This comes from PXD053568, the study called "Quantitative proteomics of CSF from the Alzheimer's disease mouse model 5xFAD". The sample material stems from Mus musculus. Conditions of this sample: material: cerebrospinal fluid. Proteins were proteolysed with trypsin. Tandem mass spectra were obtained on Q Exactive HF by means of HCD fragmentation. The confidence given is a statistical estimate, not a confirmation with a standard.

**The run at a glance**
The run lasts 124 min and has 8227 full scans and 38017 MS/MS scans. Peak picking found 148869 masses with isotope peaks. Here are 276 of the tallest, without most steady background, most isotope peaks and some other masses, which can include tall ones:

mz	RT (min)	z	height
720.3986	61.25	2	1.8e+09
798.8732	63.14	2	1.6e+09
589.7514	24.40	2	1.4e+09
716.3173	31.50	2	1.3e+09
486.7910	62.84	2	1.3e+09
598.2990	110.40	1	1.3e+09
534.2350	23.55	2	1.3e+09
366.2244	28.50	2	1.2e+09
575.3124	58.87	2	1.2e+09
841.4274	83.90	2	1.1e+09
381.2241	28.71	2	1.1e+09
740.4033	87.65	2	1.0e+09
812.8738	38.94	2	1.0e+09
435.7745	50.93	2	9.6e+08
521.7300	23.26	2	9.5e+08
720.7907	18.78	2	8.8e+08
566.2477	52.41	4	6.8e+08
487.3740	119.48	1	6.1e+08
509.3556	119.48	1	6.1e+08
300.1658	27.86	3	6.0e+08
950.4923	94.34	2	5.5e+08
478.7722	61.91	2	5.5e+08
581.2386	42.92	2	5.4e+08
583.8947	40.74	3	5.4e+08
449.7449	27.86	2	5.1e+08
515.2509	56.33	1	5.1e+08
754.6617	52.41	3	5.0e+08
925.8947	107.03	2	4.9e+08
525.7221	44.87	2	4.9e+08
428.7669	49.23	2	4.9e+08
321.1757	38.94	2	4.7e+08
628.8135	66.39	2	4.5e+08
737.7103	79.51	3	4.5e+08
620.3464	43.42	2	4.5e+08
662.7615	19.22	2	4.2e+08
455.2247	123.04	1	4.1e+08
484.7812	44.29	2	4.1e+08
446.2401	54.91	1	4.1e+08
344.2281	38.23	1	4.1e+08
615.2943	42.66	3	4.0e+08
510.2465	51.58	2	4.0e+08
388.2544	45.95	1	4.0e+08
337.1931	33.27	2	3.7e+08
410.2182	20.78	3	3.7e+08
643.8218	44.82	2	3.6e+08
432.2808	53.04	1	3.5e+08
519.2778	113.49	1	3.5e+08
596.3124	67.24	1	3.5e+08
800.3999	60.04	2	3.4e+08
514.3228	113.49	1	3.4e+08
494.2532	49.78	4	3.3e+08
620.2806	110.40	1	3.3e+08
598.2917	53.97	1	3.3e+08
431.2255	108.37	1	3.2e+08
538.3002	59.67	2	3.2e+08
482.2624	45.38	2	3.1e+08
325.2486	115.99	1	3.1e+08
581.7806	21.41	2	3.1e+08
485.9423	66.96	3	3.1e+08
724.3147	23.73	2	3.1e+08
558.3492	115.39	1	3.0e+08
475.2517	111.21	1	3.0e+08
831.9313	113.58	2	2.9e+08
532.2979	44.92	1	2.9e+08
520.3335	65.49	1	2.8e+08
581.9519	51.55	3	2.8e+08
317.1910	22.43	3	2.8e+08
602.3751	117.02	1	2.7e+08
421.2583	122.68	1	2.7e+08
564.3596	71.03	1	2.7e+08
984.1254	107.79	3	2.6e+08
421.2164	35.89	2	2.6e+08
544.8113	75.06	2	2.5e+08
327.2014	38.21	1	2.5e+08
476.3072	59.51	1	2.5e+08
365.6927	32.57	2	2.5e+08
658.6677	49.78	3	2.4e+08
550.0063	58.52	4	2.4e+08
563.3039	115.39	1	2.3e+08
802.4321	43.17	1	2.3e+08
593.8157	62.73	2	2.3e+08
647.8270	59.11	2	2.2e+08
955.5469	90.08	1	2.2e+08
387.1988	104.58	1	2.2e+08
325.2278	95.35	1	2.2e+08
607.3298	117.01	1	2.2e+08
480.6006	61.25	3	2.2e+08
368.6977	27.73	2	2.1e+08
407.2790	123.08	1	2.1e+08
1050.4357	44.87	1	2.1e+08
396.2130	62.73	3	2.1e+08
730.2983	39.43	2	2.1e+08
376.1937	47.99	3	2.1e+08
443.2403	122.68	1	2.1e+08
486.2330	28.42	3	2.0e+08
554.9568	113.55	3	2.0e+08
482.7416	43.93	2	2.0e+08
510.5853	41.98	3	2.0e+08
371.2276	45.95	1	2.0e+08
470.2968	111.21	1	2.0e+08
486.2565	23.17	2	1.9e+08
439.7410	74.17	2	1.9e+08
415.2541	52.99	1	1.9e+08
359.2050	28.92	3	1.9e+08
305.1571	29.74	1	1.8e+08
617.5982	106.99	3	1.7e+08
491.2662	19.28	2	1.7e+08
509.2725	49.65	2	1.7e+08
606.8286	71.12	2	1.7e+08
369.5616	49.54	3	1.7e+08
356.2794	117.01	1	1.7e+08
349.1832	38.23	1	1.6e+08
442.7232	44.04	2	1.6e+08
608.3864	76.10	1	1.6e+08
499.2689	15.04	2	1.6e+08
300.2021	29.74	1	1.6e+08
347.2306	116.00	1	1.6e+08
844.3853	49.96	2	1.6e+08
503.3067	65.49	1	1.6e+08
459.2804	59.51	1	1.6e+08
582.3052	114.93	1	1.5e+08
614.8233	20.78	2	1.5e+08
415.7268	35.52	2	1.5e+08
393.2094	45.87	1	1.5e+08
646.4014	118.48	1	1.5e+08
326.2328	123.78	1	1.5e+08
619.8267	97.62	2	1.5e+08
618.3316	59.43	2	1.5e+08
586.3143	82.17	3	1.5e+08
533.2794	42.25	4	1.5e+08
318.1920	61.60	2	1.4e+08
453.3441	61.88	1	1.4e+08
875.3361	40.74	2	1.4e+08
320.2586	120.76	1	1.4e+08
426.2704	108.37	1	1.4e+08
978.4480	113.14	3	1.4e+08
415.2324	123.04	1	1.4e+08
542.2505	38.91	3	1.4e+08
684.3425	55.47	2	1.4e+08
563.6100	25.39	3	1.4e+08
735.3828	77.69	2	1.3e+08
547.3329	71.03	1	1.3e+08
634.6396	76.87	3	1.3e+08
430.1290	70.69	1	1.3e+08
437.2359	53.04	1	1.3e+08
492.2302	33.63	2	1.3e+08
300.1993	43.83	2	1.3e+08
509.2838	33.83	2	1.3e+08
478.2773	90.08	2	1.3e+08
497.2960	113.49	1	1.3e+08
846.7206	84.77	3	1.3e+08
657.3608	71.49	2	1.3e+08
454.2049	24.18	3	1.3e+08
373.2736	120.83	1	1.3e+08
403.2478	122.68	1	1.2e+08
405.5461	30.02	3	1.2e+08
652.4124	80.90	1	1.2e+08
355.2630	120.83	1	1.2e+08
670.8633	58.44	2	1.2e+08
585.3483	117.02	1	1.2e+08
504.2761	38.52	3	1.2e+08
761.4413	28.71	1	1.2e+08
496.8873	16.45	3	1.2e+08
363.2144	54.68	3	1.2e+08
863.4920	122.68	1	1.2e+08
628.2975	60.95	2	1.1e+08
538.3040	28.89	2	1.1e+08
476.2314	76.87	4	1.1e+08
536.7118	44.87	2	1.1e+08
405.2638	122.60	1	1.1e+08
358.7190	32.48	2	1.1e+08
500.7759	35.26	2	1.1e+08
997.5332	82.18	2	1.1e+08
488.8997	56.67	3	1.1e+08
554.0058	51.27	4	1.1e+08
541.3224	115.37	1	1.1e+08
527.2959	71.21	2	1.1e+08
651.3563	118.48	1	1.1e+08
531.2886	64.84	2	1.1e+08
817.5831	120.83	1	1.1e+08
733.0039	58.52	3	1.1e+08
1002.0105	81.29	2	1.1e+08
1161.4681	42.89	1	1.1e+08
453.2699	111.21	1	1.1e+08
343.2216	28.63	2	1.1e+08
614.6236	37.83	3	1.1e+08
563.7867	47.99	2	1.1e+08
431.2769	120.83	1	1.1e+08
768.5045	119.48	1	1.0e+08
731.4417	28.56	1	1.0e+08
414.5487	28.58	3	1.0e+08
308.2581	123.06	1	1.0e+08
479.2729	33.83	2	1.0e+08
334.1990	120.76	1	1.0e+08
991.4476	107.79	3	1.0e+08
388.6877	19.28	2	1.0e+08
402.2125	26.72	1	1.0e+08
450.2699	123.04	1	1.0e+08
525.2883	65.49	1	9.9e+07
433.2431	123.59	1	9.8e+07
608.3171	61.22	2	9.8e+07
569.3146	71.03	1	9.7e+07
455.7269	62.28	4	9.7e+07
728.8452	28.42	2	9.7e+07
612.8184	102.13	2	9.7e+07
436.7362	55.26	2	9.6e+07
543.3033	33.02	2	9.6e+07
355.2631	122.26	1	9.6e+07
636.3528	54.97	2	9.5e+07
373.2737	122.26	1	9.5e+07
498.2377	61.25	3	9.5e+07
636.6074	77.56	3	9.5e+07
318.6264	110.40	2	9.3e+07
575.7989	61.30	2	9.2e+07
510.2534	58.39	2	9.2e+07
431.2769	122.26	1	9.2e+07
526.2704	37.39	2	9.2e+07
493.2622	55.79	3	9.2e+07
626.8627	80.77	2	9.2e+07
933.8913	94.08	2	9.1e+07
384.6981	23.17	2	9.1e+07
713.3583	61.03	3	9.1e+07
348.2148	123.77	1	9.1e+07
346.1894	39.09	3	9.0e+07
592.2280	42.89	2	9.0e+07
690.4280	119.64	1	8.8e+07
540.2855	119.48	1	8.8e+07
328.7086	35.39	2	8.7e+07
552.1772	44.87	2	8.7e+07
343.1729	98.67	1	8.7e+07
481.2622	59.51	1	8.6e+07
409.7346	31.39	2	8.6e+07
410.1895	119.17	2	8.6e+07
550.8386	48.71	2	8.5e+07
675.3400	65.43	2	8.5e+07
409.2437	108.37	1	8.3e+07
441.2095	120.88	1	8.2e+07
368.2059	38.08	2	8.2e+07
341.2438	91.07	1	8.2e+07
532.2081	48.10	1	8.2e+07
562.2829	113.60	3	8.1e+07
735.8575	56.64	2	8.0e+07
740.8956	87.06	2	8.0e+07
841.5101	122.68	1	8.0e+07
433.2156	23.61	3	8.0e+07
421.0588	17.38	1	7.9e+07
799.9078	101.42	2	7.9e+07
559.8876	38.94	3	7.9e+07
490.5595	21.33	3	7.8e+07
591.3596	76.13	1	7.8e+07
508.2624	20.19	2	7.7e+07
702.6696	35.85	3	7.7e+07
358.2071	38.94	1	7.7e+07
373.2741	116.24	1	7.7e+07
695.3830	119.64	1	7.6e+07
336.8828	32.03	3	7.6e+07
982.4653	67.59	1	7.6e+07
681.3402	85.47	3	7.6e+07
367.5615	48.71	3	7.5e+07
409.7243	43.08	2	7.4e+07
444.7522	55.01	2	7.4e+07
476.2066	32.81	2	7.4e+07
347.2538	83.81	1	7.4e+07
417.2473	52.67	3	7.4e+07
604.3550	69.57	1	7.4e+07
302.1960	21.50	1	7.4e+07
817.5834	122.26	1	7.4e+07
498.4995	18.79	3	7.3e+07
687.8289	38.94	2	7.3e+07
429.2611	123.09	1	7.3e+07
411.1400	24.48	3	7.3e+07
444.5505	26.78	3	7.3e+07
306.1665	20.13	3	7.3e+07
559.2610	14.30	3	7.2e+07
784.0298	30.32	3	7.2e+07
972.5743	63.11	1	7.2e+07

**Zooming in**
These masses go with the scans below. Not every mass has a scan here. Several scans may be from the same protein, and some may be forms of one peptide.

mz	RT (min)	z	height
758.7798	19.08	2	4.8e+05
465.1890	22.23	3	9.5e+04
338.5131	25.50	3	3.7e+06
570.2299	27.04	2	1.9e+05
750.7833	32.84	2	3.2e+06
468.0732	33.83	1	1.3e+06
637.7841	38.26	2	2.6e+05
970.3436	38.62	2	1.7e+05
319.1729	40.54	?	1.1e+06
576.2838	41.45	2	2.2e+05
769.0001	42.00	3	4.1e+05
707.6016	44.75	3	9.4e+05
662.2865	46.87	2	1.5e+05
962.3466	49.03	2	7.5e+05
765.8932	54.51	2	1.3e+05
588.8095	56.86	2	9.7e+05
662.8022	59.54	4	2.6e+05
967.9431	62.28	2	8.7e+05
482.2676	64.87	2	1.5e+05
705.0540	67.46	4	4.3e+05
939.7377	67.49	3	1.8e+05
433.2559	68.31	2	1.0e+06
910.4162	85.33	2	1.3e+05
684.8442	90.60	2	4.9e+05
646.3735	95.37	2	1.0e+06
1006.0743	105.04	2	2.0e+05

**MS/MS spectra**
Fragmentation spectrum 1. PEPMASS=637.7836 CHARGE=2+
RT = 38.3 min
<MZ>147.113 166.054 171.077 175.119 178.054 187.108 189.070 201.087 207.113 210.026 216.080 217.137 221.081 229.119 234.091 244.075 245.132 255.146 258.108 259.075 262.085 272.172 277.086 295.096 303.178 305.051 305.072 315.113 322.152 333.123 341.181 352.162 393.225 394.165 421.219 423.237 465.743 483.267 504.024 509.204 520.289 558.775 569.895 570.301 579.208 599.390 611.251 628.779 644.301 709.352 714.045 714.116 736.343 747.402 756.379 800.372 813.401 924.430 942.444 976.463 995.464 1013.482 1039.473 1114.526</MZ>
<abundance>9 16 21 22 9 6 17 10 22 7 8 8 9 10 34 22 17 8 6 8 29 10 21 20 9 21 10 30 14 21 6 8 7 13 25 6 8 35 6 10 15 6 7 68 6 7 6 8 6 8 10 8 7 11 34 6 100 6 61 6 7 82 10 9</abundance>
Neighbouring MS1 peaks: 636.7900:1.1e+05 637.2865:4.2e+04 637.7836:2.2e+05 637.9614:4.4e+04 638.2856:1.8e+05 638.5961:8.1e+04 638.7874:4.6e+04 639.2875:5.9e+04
Peptide call: C(+57.02)TAEGWSPNPR [high]
Peak identities: 175.119 = y1, 272.172 = y2, 483.267 = y4, 570.301 = y5, 756.379 = y6, 813.401 = y7, 942.444 = y8, 1013.482 = y9, 1114.526 = y10, 262.085 = b2, 333.123 = b3, 255.146 = y2-NH3, 924.430 = y8-H2O, 995.464 = y9-H2O, 244.075 = b2-H2O, 315.113 = b3-H2O, 234.091 = a2, 628.779 = prec-H2O^2, 201.087 = int(AE), 258.108 = int(AEG)

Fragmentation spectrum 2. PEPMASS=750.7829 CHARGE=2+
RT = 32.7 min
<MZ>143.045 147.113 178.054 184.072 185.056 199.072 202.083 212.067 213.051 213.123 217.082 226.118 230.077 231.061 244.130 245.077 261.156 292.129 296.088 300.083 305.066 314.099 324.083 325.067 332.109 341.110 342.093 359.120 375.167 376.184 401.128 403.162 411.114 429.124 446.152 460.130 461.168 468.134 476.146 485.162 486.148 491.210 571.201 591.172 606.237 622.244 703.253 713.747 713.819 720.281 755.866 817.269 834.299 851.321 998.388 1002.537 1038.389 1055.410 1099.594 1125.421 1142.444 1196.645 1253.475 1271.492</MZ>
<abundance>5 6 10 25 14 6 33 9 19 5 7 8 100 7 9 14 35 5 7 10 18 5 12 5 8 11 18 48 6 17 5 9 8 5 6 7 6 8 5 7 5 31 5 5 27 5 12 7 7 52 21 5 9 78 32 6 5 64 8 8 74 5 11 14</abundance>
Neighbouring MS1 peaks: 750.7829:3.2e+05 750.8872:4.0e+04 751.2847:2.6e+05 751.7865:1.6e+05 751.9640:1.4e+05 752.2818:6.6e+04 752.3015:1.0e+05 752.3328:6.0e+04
Peptide call: NDESGFMNDDDNK [high]
Peak identities: 147.113 = y1, 261.156 = y2, 376.184 = y3, 491.210 = y4, 606.237 = y5, 720.281 = y6, 851.321 = y7, 998.388 = y8, 1055.410 = y9, 1142.444 = y10, 1271.492 = y11, 230.077 = b2, 359.120 = b3, 446.152 = b4, 244.130 = y2-NH3, 703.253 = y6-NH3, 834.299 = y7-NH3, 1038.389 = y9-NH3, 1125.421 = y10-NH3, 1253.475 = y11-H2O, 212.067 = b2-H2O, 213.051 = b2-NH3, 341.110 = b3-H2O, 342.093 = b3-NH3, 429.124 = b4-NH3, 485.162 = b5-H2O, 486.148 = b5-NH3, 202.083 = a2, 199.072 = int(ES-H2O), 217.082 = int(ES), 231.061 = int(DD), 245.077 = int(DE), 292.129 = int(SGF), 314.099 = int(DES-H2O), 332.109 = int(DES), 460.130 = int(NDDD), 476.146 = int(MNDD)

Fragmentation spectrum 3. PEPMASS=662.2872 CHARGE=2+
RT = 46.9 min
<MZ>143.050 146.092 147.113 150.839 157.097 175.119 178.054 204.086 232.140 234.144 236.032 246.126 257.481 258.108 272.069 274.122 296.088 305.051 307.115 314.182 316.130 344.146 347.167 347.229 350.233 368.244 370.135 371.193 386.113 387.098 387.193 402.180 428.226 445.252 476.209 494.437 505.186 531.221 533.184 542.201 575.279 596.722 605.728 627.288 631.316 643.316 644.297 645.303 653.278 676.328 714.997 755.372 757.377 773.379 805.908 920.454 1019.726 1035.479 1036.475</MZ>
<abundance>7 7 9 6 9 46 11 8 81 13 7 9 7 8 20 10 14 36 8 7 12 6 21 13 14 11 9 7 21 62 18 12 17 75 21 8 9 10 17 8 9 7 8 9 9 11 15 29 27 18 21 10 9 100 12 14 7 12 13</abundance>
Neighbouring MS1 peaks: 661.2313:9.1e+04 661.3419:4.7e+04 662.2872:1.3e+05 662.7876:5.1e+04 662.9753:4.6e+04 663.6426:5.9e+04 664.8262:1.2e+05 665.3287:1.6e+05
Peptide call: QC(+57.02)DFPTVEN(+0.98)GR [high]
Peak identities: 175.119 = y1, 232.140 = y2, 347.167 = y3, 476.209 = y4, 575.279 = y5, 676.328 = y6, 773.379 = y7, 387.193 = y7^2, 920.454 = y8, 1035.479 = y9, 755.372 = y7-H2O, 272.069 = b2-NH3, 386.113 = b3-H2O, 387.098 = b3-NH3, 533.184 = b4-H2O, 653.278 = prec-H2O^2, 344.146 = int(VEN(+0.98)), 1036.475 = y9 13C

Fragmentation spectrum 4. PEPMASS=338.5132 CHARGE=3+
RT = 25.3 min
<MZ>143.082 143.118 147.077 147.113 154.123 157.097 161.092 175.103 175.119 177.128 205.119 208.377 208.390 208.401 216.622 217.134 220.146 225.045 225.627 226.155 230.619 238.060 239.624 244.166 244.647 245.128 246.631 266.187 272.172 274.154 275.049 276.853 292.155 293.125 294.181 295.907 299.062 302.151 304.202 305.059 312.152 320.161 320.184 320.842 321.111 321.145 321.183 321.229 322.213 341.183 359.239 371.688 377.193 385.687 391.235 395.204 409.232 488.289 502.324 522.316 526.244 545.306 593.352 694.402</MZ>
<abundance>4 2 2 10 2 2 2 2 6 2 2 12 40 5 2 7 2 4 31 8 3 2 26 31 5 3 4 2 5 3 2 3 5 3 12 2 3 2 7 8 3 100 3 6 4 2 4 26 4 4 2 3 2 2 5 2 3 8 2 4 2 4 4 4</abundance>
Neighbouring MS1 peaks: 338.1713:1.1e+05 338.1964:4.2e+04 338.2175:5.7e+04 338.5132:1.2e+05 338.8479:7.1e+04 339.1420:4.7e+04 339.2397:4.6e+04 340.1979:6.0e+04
Peptide call: STMTALHPR [medium]
Peak identities: 175.119 = y1, 272.172 = y2, 409.232 = y3, 205.119 = y3^2, 522.316 = y4, 593.352 = y5, 694.402 = y6, 161.092 = a2
Probable second peptide in the scan: HKEMPFPK, charge 3, m/z 338.51; its peaks: 147.113 = y1, 244.166 = y2, 391.235 = y3, 395.204 = b3, 488.289 = y4, 526.244 = b4

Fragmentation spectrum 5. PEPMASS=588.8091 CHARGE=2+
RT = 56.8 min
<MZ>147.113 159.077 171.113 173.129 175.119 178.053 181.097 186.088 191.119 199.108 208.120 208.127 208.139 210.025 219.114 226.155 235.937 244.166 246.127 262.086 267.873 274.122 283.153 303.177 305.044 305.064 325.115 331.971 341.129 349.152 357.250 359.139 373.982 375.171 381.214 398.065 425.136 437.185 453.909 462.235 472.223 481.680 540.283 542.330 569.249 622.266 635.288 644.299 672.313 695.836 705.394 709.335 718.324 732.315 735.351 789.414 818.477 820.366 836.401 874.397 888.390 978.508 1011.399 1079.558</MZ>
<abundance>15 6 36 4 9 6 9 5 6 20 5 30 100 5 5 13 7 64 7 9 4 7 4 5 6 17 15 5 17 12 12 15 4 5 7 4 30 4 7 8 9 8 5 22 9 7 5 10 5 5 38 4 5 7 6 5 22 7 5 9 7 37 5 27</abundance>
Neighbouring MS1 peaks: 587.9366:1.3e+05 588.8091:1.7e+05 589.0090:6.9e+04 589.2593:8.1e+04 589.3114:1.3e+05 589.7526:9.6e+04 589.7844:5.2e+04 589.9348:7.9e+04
Peptide call: PTC(+57.02)LYGQLPK [high]
Peak identities: 147.113 = y1, 244.166 = y2, 357.250 = y3, 542.330 = y5, 705.394 = y6, 818.477 = y7, 978.508 = y8, 1079.558 = y9, 540.283 = y9^2, 199.108 = b2, 359.139 = b3, 472.223 = b4, 635.288 = b5, 820.366 = b7, 226.155 = y2-H2O, 181.097 = b2-H2O, 341.129 = b3-H2O, 171.113 = a2, 186.088 = int(GQ), 246.127 = int(C(+57.02)L-CO), 262.086 = int(TC(+57.02)), 274.122 = int(C(+57.02)L), 349.152 = int(YGQ), 375.171 = int(TC(+57.02)L), 437.185 = int(C(+57.02)LY), 462.235 = int(LYGQ)

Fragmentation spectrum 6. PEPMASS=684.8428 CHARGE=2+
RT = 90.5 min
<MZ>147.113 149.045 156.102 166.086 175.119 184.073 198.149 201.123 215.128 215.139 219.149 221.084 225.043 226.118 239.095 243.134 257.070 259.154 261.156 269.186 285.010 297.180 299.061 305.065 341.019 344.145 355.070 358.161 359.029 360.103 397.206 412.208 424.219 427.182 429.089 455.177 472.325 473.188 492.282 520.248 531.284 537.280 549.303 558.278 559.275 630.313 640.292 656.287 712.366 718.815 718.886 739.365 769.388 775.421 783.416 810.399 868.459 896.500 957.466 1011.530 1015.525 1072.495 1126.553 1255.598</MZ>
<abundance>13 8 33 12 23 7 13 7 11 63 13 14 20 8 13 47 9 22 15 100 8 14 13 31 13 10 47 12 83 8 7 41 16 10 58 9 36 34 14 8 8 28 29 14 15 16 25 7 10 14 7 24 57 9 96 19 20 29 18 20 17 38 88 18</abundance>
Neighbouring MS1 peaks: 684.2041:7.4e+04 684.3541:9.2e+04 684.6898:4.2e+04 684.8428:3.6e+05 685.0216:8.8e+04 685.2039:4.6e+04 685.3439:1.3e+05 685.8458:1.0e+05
Peptide call: LEDDIVFNTFR [high]
Peak identities: 175.119 = y1, 537.280 = y4, 783.416 = y6, 896.500 = y7, 1011.530 = y8, 1126.553 = y9, 1255.598 = y10, 243.134 = b2, 358.161 = b3, 473.188 = b4, 520.248 = y4-NH3, 455.177 = b4-H2O, 215.139 = a2, 344.145 = int(DDI), 360.103 = int(EDD)

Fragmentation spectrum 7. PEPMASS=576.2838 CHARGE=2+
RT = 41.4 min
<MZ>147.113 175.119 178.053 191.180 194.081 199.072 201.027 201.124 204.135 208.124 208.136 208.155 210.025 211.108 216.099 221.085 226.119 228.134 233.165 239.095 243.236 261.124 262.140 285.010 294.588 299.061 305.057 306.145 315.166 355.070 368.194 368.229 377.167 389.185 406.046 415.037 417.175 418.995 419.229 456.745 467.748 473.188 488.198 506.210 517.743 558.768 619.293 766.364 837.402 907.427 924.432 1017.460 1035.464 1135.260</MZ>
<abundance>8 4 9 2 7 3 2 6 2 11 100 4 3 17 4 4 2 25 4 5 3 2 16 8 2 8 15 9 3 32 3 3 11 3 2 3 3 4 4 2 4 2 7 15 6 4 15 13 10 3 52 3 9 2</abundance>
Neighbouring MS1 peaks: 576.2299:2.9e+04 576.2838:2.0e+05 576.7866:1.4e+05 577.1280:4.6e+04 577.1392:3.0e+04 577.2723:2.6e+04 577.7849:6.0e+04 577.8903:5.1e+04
Peptide call: VQSAFIEDDK [high]
Peak identities: 147.113 = y1, 262.140 = y2, 377.167 = y3, 506.210 = y4, 619.293 = y5, 766.364 = y6, 837.402 = y7, 924.432 = y8, 228.134 = b2, 315.166 = b3, 488.198 = y4-H2O, 1035.464 = y9-NH3, 517.743 = y9-H2O^2, 211.108 = b2-NH3, 368.194 = b4-H2O, 216.099 = int(QS), 306.145 = int(SAF), 419.229 = int(SAFI), 473.188 = int(IEDD)

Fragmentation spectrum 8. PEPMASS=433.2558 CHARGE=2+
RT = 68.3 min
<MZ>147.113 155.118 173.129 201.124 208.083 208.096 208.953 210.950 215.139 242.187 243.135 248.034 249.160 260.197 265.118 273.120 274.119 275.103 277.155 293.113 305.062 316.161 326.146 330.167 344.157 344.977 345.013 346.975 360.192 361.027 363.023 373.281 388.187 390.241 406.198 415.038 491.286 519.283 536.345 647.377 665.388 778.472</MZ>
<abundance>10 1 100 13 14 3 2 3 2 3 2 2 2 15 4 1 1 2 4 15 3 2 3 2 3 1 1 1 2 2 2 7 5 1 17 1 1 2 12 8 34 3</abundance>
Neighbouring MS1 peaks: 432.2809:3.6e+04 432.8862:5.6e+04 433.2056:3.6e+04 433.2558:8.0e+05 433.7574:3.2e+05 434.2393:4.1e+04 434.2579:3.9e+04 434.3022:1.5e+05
Peptide call: SLEYLLK [high]
Peak identities: 147.113 = y1, 260.197 = y2, 373.281 = y3, 536.345 = y4, 665.388 = y5, 778.472 = y6, 201.124 = b2, 330.167 = b3, 242.187 = y2-H2O, 647.377 = y5-H2O, 173.129 = a2, 215.139 = int(LE-CO), 243.135 = int(LE), 249.160 = int(YL-CO), 265.118 = int(EY-CO), 275.103 = int(EY-H2O), 277.155 = int(YL), 293.113 = int(EY), 388.187 = int(LEY-H2O), 390.241 = int(YLL), 406.198 = int(LEY), 519.283 = int(LEYL)

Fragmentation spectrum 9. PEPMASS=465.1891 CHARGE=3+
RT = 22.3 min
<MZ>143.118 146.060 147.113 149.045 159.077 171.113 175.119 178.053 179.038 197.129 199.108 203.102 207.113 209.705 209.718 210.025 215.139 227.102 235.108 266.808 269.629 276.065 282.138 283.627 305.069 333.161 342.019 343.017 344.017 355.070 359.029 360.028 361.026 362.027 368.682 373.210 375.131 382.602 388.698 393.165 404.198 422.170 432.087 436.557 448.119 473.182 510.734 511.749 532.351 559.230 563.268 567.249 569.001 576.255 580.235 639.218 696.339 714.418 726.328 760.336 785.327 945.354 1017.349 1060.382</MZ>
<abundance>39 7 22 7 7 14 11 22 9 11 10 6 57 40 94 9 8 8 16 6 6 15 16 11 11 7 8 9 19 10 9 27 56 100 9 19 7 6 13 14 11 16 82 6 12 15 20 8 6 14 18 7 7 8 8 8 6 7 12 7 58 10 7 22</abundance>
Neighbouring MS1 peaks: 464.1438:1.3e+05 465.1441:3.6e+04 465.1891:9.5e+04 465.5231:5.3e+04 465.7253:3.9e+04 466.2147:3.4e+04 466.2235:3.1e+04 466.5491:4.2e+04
Peptide call: YAVDC(+57.02)PEHC(+57.02)DK [high]
Peak identities: 147.113 = y1, 422.170 = y3, 559.230 = y4, 785.327 = y6, 393.165 = y6^2, 945.354 = y7, 473.182 = y7^2, 1060.382 = y8, 580.235 = y9^2, 235.108 = b2, 207.113 = a2, 375.131 = int(VDC(+57.02)), 639.218 = int(PEHC(+57.02)D)

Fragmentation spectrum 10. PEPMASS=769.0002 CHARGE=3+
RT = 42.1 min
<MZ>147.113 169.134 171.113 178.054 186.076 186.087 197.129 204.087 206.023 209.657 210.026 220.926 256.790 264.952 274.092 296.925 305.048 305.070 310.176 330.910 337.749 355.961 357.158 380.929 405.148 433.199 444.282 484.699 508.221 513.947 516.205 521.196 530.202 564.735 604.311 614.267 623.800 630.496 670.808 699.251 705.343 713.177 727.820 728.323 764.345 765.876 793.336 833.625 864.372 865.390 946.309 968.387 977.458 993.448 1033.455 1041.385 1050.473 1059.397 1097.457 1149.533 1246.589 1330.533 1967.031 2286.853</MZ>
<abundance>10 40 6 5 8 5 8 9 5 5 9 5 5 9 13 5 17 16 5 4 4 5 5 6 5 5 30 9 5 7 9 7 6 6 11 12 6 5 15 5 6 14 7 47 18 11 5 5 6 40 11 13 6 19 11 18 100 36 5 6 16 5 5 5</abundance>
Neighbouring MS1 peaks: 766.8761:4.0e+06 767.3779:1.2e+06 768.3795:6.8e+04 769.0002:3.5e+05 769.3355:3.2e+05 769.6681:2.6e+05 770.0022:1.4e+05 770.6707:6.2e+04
Peptide call: IGC(+57.02)DQHTSC(+57.02)PVGQTC(+57.02)C(+57.02)PSLK [high]
Peak identities: 147.113 = y1, 444.282 = y4, 604.311 = y5, 764.345 = y6, 865.390 = y7, 433.199 = y7^2, 993.448 = y8, 1050.473 = y9, 1149.533 = y10, 1246.589 = y11, 623.800 = y11^2, 171.113 = b2, 1059.397 = b9, 530.202 = b9^2, 1041.385 = b9-H2O, 521.196 = b9-H2O^2, 169.134 = int(PV-CO), 186.087 = int(GQ), 197.129 = int(PV), 357.158 = int(C(+57.02)PV)

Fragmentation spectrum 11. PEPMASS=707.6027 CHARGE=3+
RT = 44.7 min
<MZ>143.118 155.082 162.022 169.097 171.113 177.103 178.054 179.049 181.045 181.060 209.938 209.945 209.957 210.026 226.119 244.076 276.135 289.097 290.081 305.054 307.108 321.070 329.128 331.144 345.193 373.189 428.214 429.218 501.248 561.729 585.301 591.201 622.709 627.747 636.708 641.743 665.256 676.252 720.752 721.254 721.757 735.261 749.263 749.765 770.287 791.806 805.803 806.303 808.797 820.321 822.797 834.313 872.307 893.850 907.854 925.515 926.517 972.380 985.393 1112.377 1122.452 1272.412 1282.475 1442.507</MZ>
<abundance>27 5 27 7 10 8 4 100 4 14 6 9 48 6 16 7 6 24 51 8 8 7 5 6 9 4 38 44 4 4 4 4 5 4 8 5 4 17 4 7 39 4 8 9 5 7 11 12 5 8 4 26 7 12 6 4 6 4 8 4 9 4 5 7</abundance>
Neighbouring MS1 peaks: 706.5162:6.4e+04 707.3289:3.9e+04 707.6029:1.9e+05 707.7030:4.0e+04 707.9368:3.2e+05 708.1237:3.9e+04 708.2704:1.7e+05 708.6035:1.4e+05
Peptide call: AVC(+57.02)C(+57.02)EDHIHC(+57.02)C(+57.02)PAGFQC(+57.02) [high]
Peak identities: 179.049 = y1, 307.108 = y2, 171.113 = b2, 331.144 = b3, 872.307 = b7, 985.393 = b8, 1122.452 = b9, 561.729 = b9^2, 1282.475 = b10, 641.743 = b10^2, 1442.507 = b11, 721.757 = b11^2, 770.287 = b12^2, 805.803 = b13^2, 834.313 = b14^2, 907.854 = b15^2, 289.097 = y2-H2O, 290.081 = y2-NH3, 143.118 = a2, 169.097 = int(PA), 226.119 = int(PAG), 276.135 = int(FQ), 321.070 = int(C(+57.02)C(+57.02)), 329.128 = int(C(+57.02)PA), 373.189 = int(PAGF), 501.248 = int(PAGFQ), 806.303 = b13^2 13C

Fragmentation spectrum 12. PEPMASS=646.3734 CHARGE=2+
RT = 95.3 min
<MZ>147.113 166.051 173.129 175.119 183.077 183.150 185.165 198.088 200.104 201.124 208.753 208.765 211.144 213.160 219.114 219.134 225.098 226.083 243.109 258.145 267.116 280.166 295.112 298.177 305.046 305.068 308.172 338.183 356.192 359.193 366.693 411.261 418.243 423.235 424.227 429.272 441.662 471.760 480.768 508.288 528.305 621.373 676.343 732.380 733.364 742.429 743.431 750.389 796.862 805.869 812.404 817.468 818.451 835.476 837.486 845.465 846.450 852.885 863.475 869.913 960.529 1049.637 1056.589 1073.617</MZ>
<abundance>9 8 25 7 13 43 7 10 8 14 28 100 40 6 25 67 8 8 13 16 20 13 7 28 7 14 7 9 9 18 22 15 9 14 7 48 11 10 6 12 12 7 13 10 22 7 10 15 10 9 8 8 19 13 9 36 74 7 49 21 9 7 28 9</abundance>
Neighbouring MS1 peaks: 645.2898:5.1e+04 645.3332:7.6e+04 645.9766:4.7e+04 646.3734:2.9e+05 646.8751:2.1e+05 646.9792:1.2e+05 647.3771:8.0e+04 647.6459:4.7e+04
Peptide call: QNLVTHGLPLSL [high]
Peak identities: 219.134 = y2, 429.272 = y4, 837.486 = y8, 1049.637 = y10, 243.109 = b2, 356.192 = b3, 750.389 = b7, 863.475 = b8, 960.529 = b9, 480.768 = b9^2, 1073.617 = b10, 201.124 = y2-H2O, 411.261 = y4-H2O, 225.098 = b2-H2O, 226.083 = b2-NH3, 338.183 = b3-H2O, 676.343 = b6-NH3, 732.380 = b7-H2O, 733.364 = b7-NH3, 366.693 = b7-H2O^2, 845.465 = b8-H2O, 846.450 = b8-NH3, 423.235 = b8-H2O^2, 471.760 = b9-H2O^2, 1056.589 = b10-NH3, 528.305 = b10-H2O^2, 835.476 = a8, 183.150 = int(LP-CO), 185.165 = int(LV-CO), 211.144 = int(LP), 213.160 = int(LV), 280.166 = int(PLS-H2O), 298.177 = int(PLS), 308.172 = int(HGL)

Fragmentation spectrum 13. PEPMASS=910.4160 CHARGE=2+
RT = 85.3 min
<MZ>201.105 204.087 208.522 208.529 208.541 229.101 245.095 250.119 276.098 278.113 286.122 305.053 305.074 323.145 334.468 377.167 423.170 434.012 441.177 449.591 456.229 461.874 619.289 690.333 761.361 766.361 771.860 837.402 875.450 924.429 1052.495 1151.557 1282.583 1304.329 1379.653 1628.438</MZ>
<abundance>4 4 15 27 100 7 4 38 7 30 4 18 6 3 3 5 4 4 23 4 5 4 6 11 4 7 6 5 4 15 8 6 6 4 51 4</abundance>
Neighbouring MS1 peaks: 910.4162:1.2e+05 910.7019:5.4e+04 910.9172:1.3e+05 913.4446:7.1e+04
Compared with scan 7, the neutral mass is about 668.26 Da heavier. The peaks in common include scan 7's y3, y5, y6, y7 and y8.
Peptide call: NYYPMVQSAFIEDDK [high]
Peak identities: 377.167 = y3, 619.289 = y5, 766.361 = y6, 837.402 = y7, 924.429 = y8, 1052.495 = y9, 1151.557 = y10, 1379.653 = y12, 690.333 = y12^2, 771.860 = y13^2, 278.113 = b2, 441.177 = b3, 423.170 = b3-H2O, 250.119 = a2, 201.105 = int(PM-CO), 229.101 = int(PM), 456.229 = int(PMVQ)

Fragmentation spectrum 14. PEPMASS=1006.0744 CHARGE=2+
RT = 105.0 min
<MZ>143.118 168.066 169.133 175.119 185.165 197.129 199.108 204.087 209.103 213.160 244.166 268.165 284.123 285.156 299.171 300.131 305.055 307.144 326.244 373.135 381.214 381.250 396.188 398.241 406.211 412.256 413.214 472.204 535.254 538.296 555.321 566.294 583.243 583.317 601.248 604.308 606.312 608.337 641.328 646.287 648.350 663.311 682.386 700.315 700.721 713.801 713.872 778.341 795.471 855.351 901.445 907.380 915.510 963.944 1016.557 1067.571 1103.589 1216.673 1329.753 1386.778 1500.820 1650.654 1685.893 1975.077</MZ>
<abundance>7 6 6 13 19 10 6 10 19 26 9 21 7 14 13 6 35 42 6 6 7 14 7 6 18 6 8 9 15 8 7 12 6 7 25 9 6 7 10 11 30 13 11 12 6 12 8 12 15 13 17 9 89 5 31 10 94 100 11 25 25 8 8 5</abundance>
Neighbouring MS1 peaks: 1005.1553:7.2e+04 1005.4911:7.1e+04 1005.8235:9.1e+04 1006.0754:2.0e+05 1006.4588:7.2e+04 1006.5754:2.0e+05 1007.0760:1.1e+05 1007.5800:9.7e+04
Peptide call: LVIGQNGILSTPAVSC(+57.02)IIR [high]
Peak identities: 175.119 = y1, 648.350 = y5, 915.510 = y8, 1016.557 = y9, 1103.589 = y10, 1216.673 = y11, 1329.753 = y12, 1386.778 = y13, 1500.820 = y14, 1685.893 = y16, 213.160 = b2, 326.244 = b3, 682.386 = b7, 795.471 = b8, 608.337 = b6-NH3, 185.165 = a2, 199.108 = int(TP), 268.165 = int(PAV), 285.156 = int(NGI), 299.171 = int(IGQ), 300.131 = int(GQN), 398.241 = int(VIGQ), 413.214 = int(IGQN)

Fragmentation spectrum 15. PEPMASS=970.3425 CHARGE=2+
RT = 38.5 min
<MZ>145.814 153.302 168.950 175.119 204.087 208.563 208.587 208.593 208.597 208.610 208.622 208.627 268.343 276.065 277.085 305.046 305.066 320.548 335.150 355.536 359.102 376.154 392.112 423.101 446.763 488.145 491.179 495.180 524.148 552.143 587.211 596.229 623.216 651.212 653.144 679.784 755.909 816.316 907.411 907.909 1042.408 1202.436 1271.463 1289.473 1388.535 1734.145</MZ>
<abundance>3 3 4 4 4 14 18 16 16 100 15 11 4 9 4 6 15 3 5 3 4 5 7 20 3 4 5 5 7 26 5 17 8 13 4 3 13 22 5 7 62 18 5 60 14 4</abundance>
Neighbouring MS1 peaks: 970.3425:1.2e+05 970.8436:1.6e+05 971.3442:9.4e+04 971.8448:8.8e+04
Peptide call: C(+57.02)DM(+15.99)EVSC(+57.02)PEGYTC(+57.02)C(+57.02)R [high]
Peak identities: 175.119 = y1, 335.150 = y2, 495.180 = y3, 596.229 = y4, 816.316 = y6, 1042.408 = y8, 1202.436 = y9, 1289.473 = y10, 1388.535 = y11, 276.065 = b2, 423.101 = b3, 552.143 = b4, 651.212 = b5, 1271.463 = y10-H2O, 359.102 = b3-CH4SO, 488.145 = b4-CH4SO, 587.211 = b5-CH4SO, 524.148 = a4, 623.216 = a5, 277.085 = int(M(+15.99)E), 376.154 = int(M(+15.99)EV), 392.112 = int(DM(+15.99)E), 491.179 = int(DM(+15.99)EV)

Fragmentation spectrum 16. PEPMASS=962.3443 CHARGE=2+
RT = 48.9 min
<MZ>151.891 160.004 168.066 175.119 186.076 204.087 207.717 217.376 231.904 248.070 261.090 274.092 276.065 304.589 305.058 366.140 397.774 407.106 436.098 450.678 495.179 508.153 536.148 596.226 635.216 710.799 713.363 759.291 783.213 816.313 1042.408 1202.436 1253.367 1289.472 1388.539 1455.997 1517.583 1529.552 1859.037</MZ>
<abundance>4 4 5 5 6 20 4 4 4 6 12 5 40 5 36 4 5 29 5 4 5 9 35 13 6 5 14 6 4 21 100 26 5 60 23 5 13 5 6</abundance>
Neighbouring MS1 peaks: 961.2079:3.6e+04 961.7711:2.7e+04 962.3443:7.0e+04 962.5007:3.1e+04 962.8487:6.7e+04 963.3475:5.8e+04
Relative to scan 15, the neutral mass is about 16.00 Da lighter. The peaks in common include that scan's y1, y3, y4, y6, y8, y9, y10 and y11. Moved by the same mass: that scan's b3 to 407.106, b4 to 536.148, b5 to 635.216.
Peptide call: C(+57.02)DMEVSC(+57.02)PEGYTC(+57.02)C(+57.02)R [high]
Peak identities: 175.119 = y1, 495.179 = y3, 596.226 = y4, 759.291 = y5, 816.313 = y6, 1042.408 = y8, 1202.436 = y9, 1289.472 = y10, 1388.539 = y11, 1517.583 = y12, 276.065 = b2, 407.106 = b3, 536.148 = b4, 635.216 = b5, 248.070 = a2, 508.153 = a4, 261.090 = int(ME)

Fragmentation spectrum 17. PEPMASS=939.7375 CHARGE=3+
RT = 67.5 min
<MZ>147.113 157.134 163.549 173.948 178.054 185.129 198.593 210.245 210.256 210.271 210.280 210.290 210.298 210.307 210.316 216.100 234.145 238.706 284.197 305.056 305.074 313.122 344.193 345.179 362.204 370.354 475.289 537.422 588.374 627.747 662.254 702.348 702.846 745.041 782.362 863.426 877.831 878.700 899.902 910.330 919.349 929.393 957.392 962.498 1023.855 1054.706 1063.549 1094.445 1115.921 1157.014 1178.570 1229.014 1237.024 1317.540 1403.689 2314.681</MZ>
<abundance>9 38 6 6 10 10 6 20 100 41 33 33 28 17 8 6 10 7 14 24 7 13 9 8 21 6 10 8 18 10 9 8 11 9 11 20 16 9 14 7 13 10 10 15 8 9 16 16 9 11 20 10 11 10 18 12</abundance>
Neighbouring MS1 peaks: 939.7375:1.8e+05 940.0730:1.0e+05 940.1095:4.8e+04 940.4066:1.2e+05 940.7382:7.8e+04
Peptide call: AIC(+57.02)C(+57.02)SDHLHC(+57.02)C(+57.02)PQDTVC(+57.02)DLIQSK [high]
Peak identities: 147.113 = y1, 234.145 = y2, 362.204 = y3, 475.289 = y4, 588.374 = y5, 863.426 = y7, 962.498 = y8, 1063.549 = y9, 1178.570 = y10, 1403.689 = y12, 702.348 = y12^2, 782.362 = y13^2, 1157.014 = y19^2, 1237.024 = y20^2, 185.129 = b2, 957.392 = b8, 1094.445 = b9, 627.747 = b10^2, 877.831 = b14^2, 344.193 = y3-H2O, 345.179 = y3-NH3, 919.349 = b15-H2O^2, 157.134 = a2, 929.393 = a8, 702.846 = y12^2 13C

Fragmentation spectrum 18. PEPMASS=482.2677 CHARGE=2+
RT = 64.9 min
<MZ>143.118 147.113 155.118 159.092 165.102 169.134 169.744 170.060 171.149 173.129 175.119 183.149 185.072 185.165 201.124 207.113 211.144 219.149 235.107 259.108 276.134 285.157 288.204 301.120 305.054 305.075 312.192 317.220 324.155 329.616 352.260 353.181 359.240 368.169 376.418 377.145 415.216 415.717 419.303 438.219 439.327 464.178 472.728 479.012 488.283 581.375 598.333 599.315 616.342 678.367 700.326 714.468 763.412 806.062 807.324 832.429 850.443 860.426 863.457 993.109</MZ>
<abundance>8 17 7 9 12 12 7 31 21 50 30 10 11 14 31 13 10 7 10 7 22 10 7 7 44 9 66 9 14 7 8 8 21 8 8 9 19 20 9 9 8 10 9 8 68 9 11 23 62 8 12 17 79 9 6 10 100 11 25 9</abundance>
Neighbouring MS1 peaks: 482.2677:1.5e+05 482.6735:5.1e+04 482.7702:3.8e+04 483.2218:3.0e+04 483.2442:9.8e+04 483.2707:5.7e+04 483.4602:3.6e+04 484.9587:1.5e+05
Peptide call: LSFQEALR [high]
Peak identities: 175.119 = y1, 288.204 = y2, 359.240 = y3, 488.283 = y4, 616.342 = y5, 763.412 = y6, 850.443 = y7, 201.124 = b2, 598.333 = y5-H2O, 599.315 = y5-NH3, 832.429 = y7-H2O, 173.129 = a2, 207.113 = int(SF-CO), 235.107 = int(SF), 276.134 = int(FQ)

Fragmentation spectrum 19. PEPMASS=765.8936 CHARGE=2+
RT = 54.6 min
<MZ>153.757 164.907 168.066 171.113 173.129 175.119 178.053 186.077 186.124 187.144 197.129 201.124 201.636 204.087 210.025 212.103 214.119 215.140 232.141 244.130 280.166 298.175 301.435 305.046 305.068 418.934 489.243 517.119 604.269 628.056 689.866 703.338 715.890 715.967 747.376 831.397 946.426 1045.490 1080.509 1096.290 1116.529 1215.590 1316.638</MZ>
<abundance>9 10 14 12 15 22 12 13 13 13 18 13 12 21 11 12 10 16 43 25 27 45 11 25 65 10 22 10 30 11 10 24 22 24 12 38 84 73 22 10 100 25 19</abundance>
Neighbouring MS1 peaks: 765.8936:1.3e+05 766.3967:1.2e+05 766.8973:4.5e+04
Peptide call: LTTVAVDQVDAADGR [high]
Peak identities: 175.119 = y1, 232.141 = y2, 489.243 = y5, 604.269 = y6, 703.338 = y7, 831.397 = y8, 946.426 = y9, 1045.490 = y10, 1116.529 = y11, 1215.590 = y12, 1316.638 = y13, 215.140 = b2, 197.129 = b2-H2O, 298.175 = b3-H2O, 187.144 = a2, 171.113 = int(VA), 173.129 = int(TV-CO), 201.124 = int(TV)

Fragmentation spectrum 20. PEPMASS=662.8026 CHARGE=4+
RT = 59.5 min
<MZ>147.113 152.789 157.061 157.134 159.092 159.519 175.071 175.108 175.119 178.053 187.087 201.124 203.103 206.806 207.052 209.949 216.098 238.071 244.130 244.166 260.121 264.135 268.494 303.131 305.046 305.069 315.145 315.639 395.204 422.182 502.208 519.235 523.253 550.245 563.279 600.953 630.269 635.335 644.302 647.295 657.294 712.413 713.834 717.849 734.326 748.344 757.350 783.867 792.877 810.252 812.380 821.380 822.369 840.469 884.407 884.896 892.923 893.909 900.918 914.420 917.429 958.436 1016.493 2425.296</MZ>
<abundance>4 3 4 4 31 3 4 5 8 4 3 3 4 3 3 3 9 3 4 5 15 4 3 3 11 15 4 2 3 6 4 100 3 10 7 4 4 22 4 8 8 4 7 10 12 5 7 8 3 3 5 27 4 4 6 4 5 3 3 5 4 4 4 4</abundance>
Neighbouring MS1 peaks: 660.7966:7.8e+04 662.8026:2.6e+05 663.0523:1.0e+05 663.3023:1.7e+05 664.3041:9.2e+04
Peptide call: TTGGKDEEVVHC(+57.02)LSAGWSSQPSC(+57.02)R [high]
Peak identities: 175.119 = y1, 422.182 = y3, 519.235 = y4, 647.295 = y5, 734.326 = y6, 203.103 = b2, 260.121 = b3, 917.429 = b9, 1016.493 = b10, 657.294 = b12^2, 713.834 = b13^2, 757.350 = b14^2, 792.877 = b15^2, 821.380 = b16^2, 914.420 = b17^2, 502.208 = y4-NH3, 630.269 = y5-NH3, 315.145 = y5-H2O^2, 315.639 = y5-NH3^2, 748.344 = b14-H2O^2, 783.867 = b15-H2O^2, 812.380 = b16-H2O^2, 175.108 = a2, 157.061 = int(SS-H2O), 175.071 = int(SS), 201.124 = int(LS), 216.098 = int(SQ), 244.130 = int(KD), 303.131 = int(SSQ), 159.092 = imm(W)

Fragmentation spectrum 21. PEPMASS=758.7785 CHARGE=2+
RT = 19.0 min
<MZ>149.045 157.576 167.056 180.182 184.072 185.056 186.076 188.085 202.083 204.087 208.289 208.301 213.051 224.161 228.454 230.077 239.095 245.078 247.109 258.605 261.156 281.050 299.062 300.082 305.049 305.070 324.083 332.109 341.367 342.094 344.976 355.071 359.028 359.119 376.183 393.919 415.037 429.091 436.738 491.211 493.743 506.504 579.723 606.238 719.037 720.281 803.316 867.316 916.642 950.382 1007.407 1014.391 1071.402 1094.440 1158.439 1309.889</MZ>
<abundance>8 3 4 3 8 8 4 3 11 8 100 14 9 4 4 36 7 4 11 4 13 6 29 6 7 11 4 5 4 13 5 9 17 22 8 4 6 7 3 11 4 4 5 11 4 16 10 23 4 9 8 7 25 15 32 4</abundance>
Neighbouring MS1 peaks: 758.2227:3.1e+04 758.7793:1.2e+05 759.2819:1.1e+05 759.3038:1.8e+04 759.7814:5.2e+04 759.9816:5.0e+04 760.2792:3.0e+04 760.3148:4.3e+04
Against scan 2, the neutral mass is about 15.99 Da heavier. Recurring here: that scan's b2, b3, y2, y3, y4, y5 and y6. Shifted by that mass: that scan's y7 to 867.316, y8 to 1014.391, y9 to 1071.402, y10 to 1158.439.
Peptide call: NDESGFM(+15.99)NDDDNK [high]
Peak identities: 261.156 = y2, 376.183 = y3, 491.211 = y4, 606.238 = y5, 720.281 = y6, 867.316 = y7, 1014.391 = y8, 1071.402 = y9, 1158.439 = y10, 579.723 = y10^2, 230.077 = b2, 359.119 = b3, 803.316 = y7-CH4SO, 950.382 = y8-CH4SO, 1007.407 = y9-CH4SO, 1094.440 = y10-CH4SO, 213.051 = b2-NH3, 342.094 = b3-NH3, 202.083 = a2, 332.109 = int(DES)

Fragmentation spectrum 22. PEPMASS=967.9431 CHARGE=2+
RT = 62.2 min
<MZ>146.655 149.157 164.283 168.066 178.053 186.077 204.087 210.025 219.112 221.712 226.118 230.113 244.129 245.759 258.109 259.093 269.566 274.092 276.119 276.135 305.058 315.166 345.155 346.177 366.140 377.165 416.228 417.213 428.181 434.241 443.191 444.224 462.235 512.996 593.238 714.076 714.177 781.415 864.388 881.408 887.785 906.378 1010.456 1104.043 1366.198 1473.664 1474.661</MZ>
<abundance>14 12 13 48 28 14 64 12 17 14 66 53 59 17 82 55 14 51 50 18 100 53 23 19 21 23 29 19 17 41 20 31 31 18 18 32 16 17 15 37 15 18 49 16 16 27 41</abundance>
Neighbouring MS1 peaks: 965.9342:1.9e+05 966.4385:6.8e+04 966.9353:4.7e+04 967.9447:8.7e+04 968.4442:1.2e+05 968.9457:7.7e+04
Peptide call: GSVAFPAENGVQNAESTQE [fairly high]
Peak identities: 276.119 = y2, 377.165 = y3, 593.238 = y5, 906.378 = y8, 244.129 = b3, 315.166 = b4, 462.235 = b5, 258.109 = y2-H2O, 259.093 = y2-NH3, 226.118 = b3-H2O, 444.224 = b5-H2O, 434.241 = a5, 443.191 = int(QNAE)

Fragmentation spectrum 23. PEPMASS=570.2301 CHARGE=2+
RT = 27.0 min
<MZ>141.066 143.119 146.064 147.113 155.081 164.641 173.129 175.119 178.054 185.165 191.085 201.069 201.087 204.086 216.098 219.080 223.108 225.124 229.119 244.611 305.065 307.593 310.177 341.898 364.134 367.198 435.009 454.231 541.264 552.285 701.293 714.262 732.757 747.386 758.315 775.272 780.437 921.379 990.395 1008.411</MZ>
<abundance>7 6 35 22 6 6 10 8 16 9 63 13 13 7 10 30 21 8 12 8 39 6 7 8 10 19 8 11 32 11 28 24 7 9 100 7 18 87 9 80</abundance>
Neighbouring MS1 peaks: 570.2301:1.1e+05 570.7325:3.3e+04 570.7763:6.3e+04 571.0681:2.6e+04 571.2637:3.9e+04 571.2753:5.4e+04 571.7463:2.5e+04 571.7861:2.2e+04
Peptide call: MSYGC(+57.02)SSGYK [high]
Peak identities: 147.113 = y1, 310.177 = y2, 367.198 = y3, 454.231 = y4, 541.264 = y5, 701.293 = y6, 758.315 = y7, 921.379 = y8, 1008.411 = y9, 219.080 = b2, 990.395 = y9-H2O, 201.069 = b2-H2O, 364.134 = b3-H2O, 191.085 = a2

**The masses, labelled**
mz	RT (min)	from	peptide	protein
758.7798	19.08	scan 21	NDESGFM(+15.99)NDDDNK	Pmch
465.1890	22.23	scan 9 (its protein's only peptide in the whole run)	YAVDC(+57.02)PEHC(+57.02)DK	Esm1 (rests on one peptide)
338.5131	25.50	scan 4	STMTALHPR (uncertain)	Man2b2, if the peptide is right
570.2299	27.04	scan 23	MSYGC(+57.02)SSGYK	F13b
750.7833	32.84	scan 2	NDESGFMNDDDNK	Pmch
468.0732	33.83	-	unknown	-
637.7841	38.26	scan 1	C(+57.02)TAEGWSPNPR	F13b
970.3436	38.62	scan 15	C(+57.02)DM(+15.99)EVSC(+57.02)PEGYTC(+57.02)C(+57.02)R	Grn
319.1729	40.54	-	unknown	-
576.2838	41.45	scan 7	VQSAFIEDDK	Man2b2
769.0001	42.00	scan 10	IGC(+57.02)DQHTSC(+57.02)PVGQTC(+57.02)C(+57.02)PSLK	Grn
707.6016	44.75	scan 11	AVC(+57.02)C(+57.02)EDHIHC(+57.02)C(+57.02)PAGFQC(+57.02)	Grn
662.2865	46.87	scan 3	QC(+57.02)DFPTVEN(+0.98)GR	F13b
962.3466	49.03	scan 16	C(+57.02)DMEVSC(+57.02)PEGYTC(+57.02)C(+57.02)R	Grn
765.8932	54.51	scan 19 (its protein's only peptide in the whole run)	LTTVAVDQVDAADGR	Sema3f (rests on one peptide)
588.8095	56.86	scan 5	PTC(+57.02)LYGQLPK	Gstp1 (or a close relative)
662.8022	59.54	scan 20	TTGGKDEEVVHC(+57.02)LSAGWSSQPSC(+57.02)R	F13b
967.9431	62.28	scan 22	GSVAFPAENGVQNAESTQE	Pmch
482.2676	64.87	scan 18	LSFQEALR	F13b
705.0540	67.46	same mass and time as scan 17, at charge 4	AIC(+57.02)C(+57.02)SDHLHC(+57.02)C(+57.02)PQDTVC(+57.02)DLIQSK	Grn
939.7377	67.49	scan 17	AIC(+57.02)C(+57.02)SDHLHC(+57.02)C(+57.02)PQDTVC(+57.02)DLIQSK	Grn
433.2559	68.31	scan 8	SLEYLLK	Cd14
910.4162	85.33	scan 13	NYYPMVQSAFIEDDK	Man2b2
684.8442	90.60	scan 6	LEDDIVFNTFR	Pmch
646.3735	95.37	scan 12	QNLVTHGLPLSL	Pmch
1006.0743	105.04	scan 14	LVIGQNGILSTPAVSC(+57.02)IIR	Pgm1

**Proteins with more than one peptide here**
- Scans 1, 3, 18, 20 and 23: 5 peptides of Coagulation factor XIII B chain (F13b, Q07968). These scans cover residues 25-35, 77-87, 115-148 and 654-661 of its 669 residues.
- Scans 2, 6, 12, 21 and 22: 4 peptides of Pro-MCH (Pmch, P56942). These scans cover residues 33-43, 68-80, 89-100 and 110-128 of its 165 residues.
- Scans 7 and 13: 2 peptides of Epididymis-specific alpha-mannosidase (Man2b2, O54782). These scans cover residues 764-778 of its 1018 residues. Scan 4 may belong here too.
- Scans 10, 11, 15, 16 and 17: 4 peptides of Progranulin (Grn, P28798). These scans cover residues 236-258, 282-296, 310-326 and 440-459 of its 589 residues.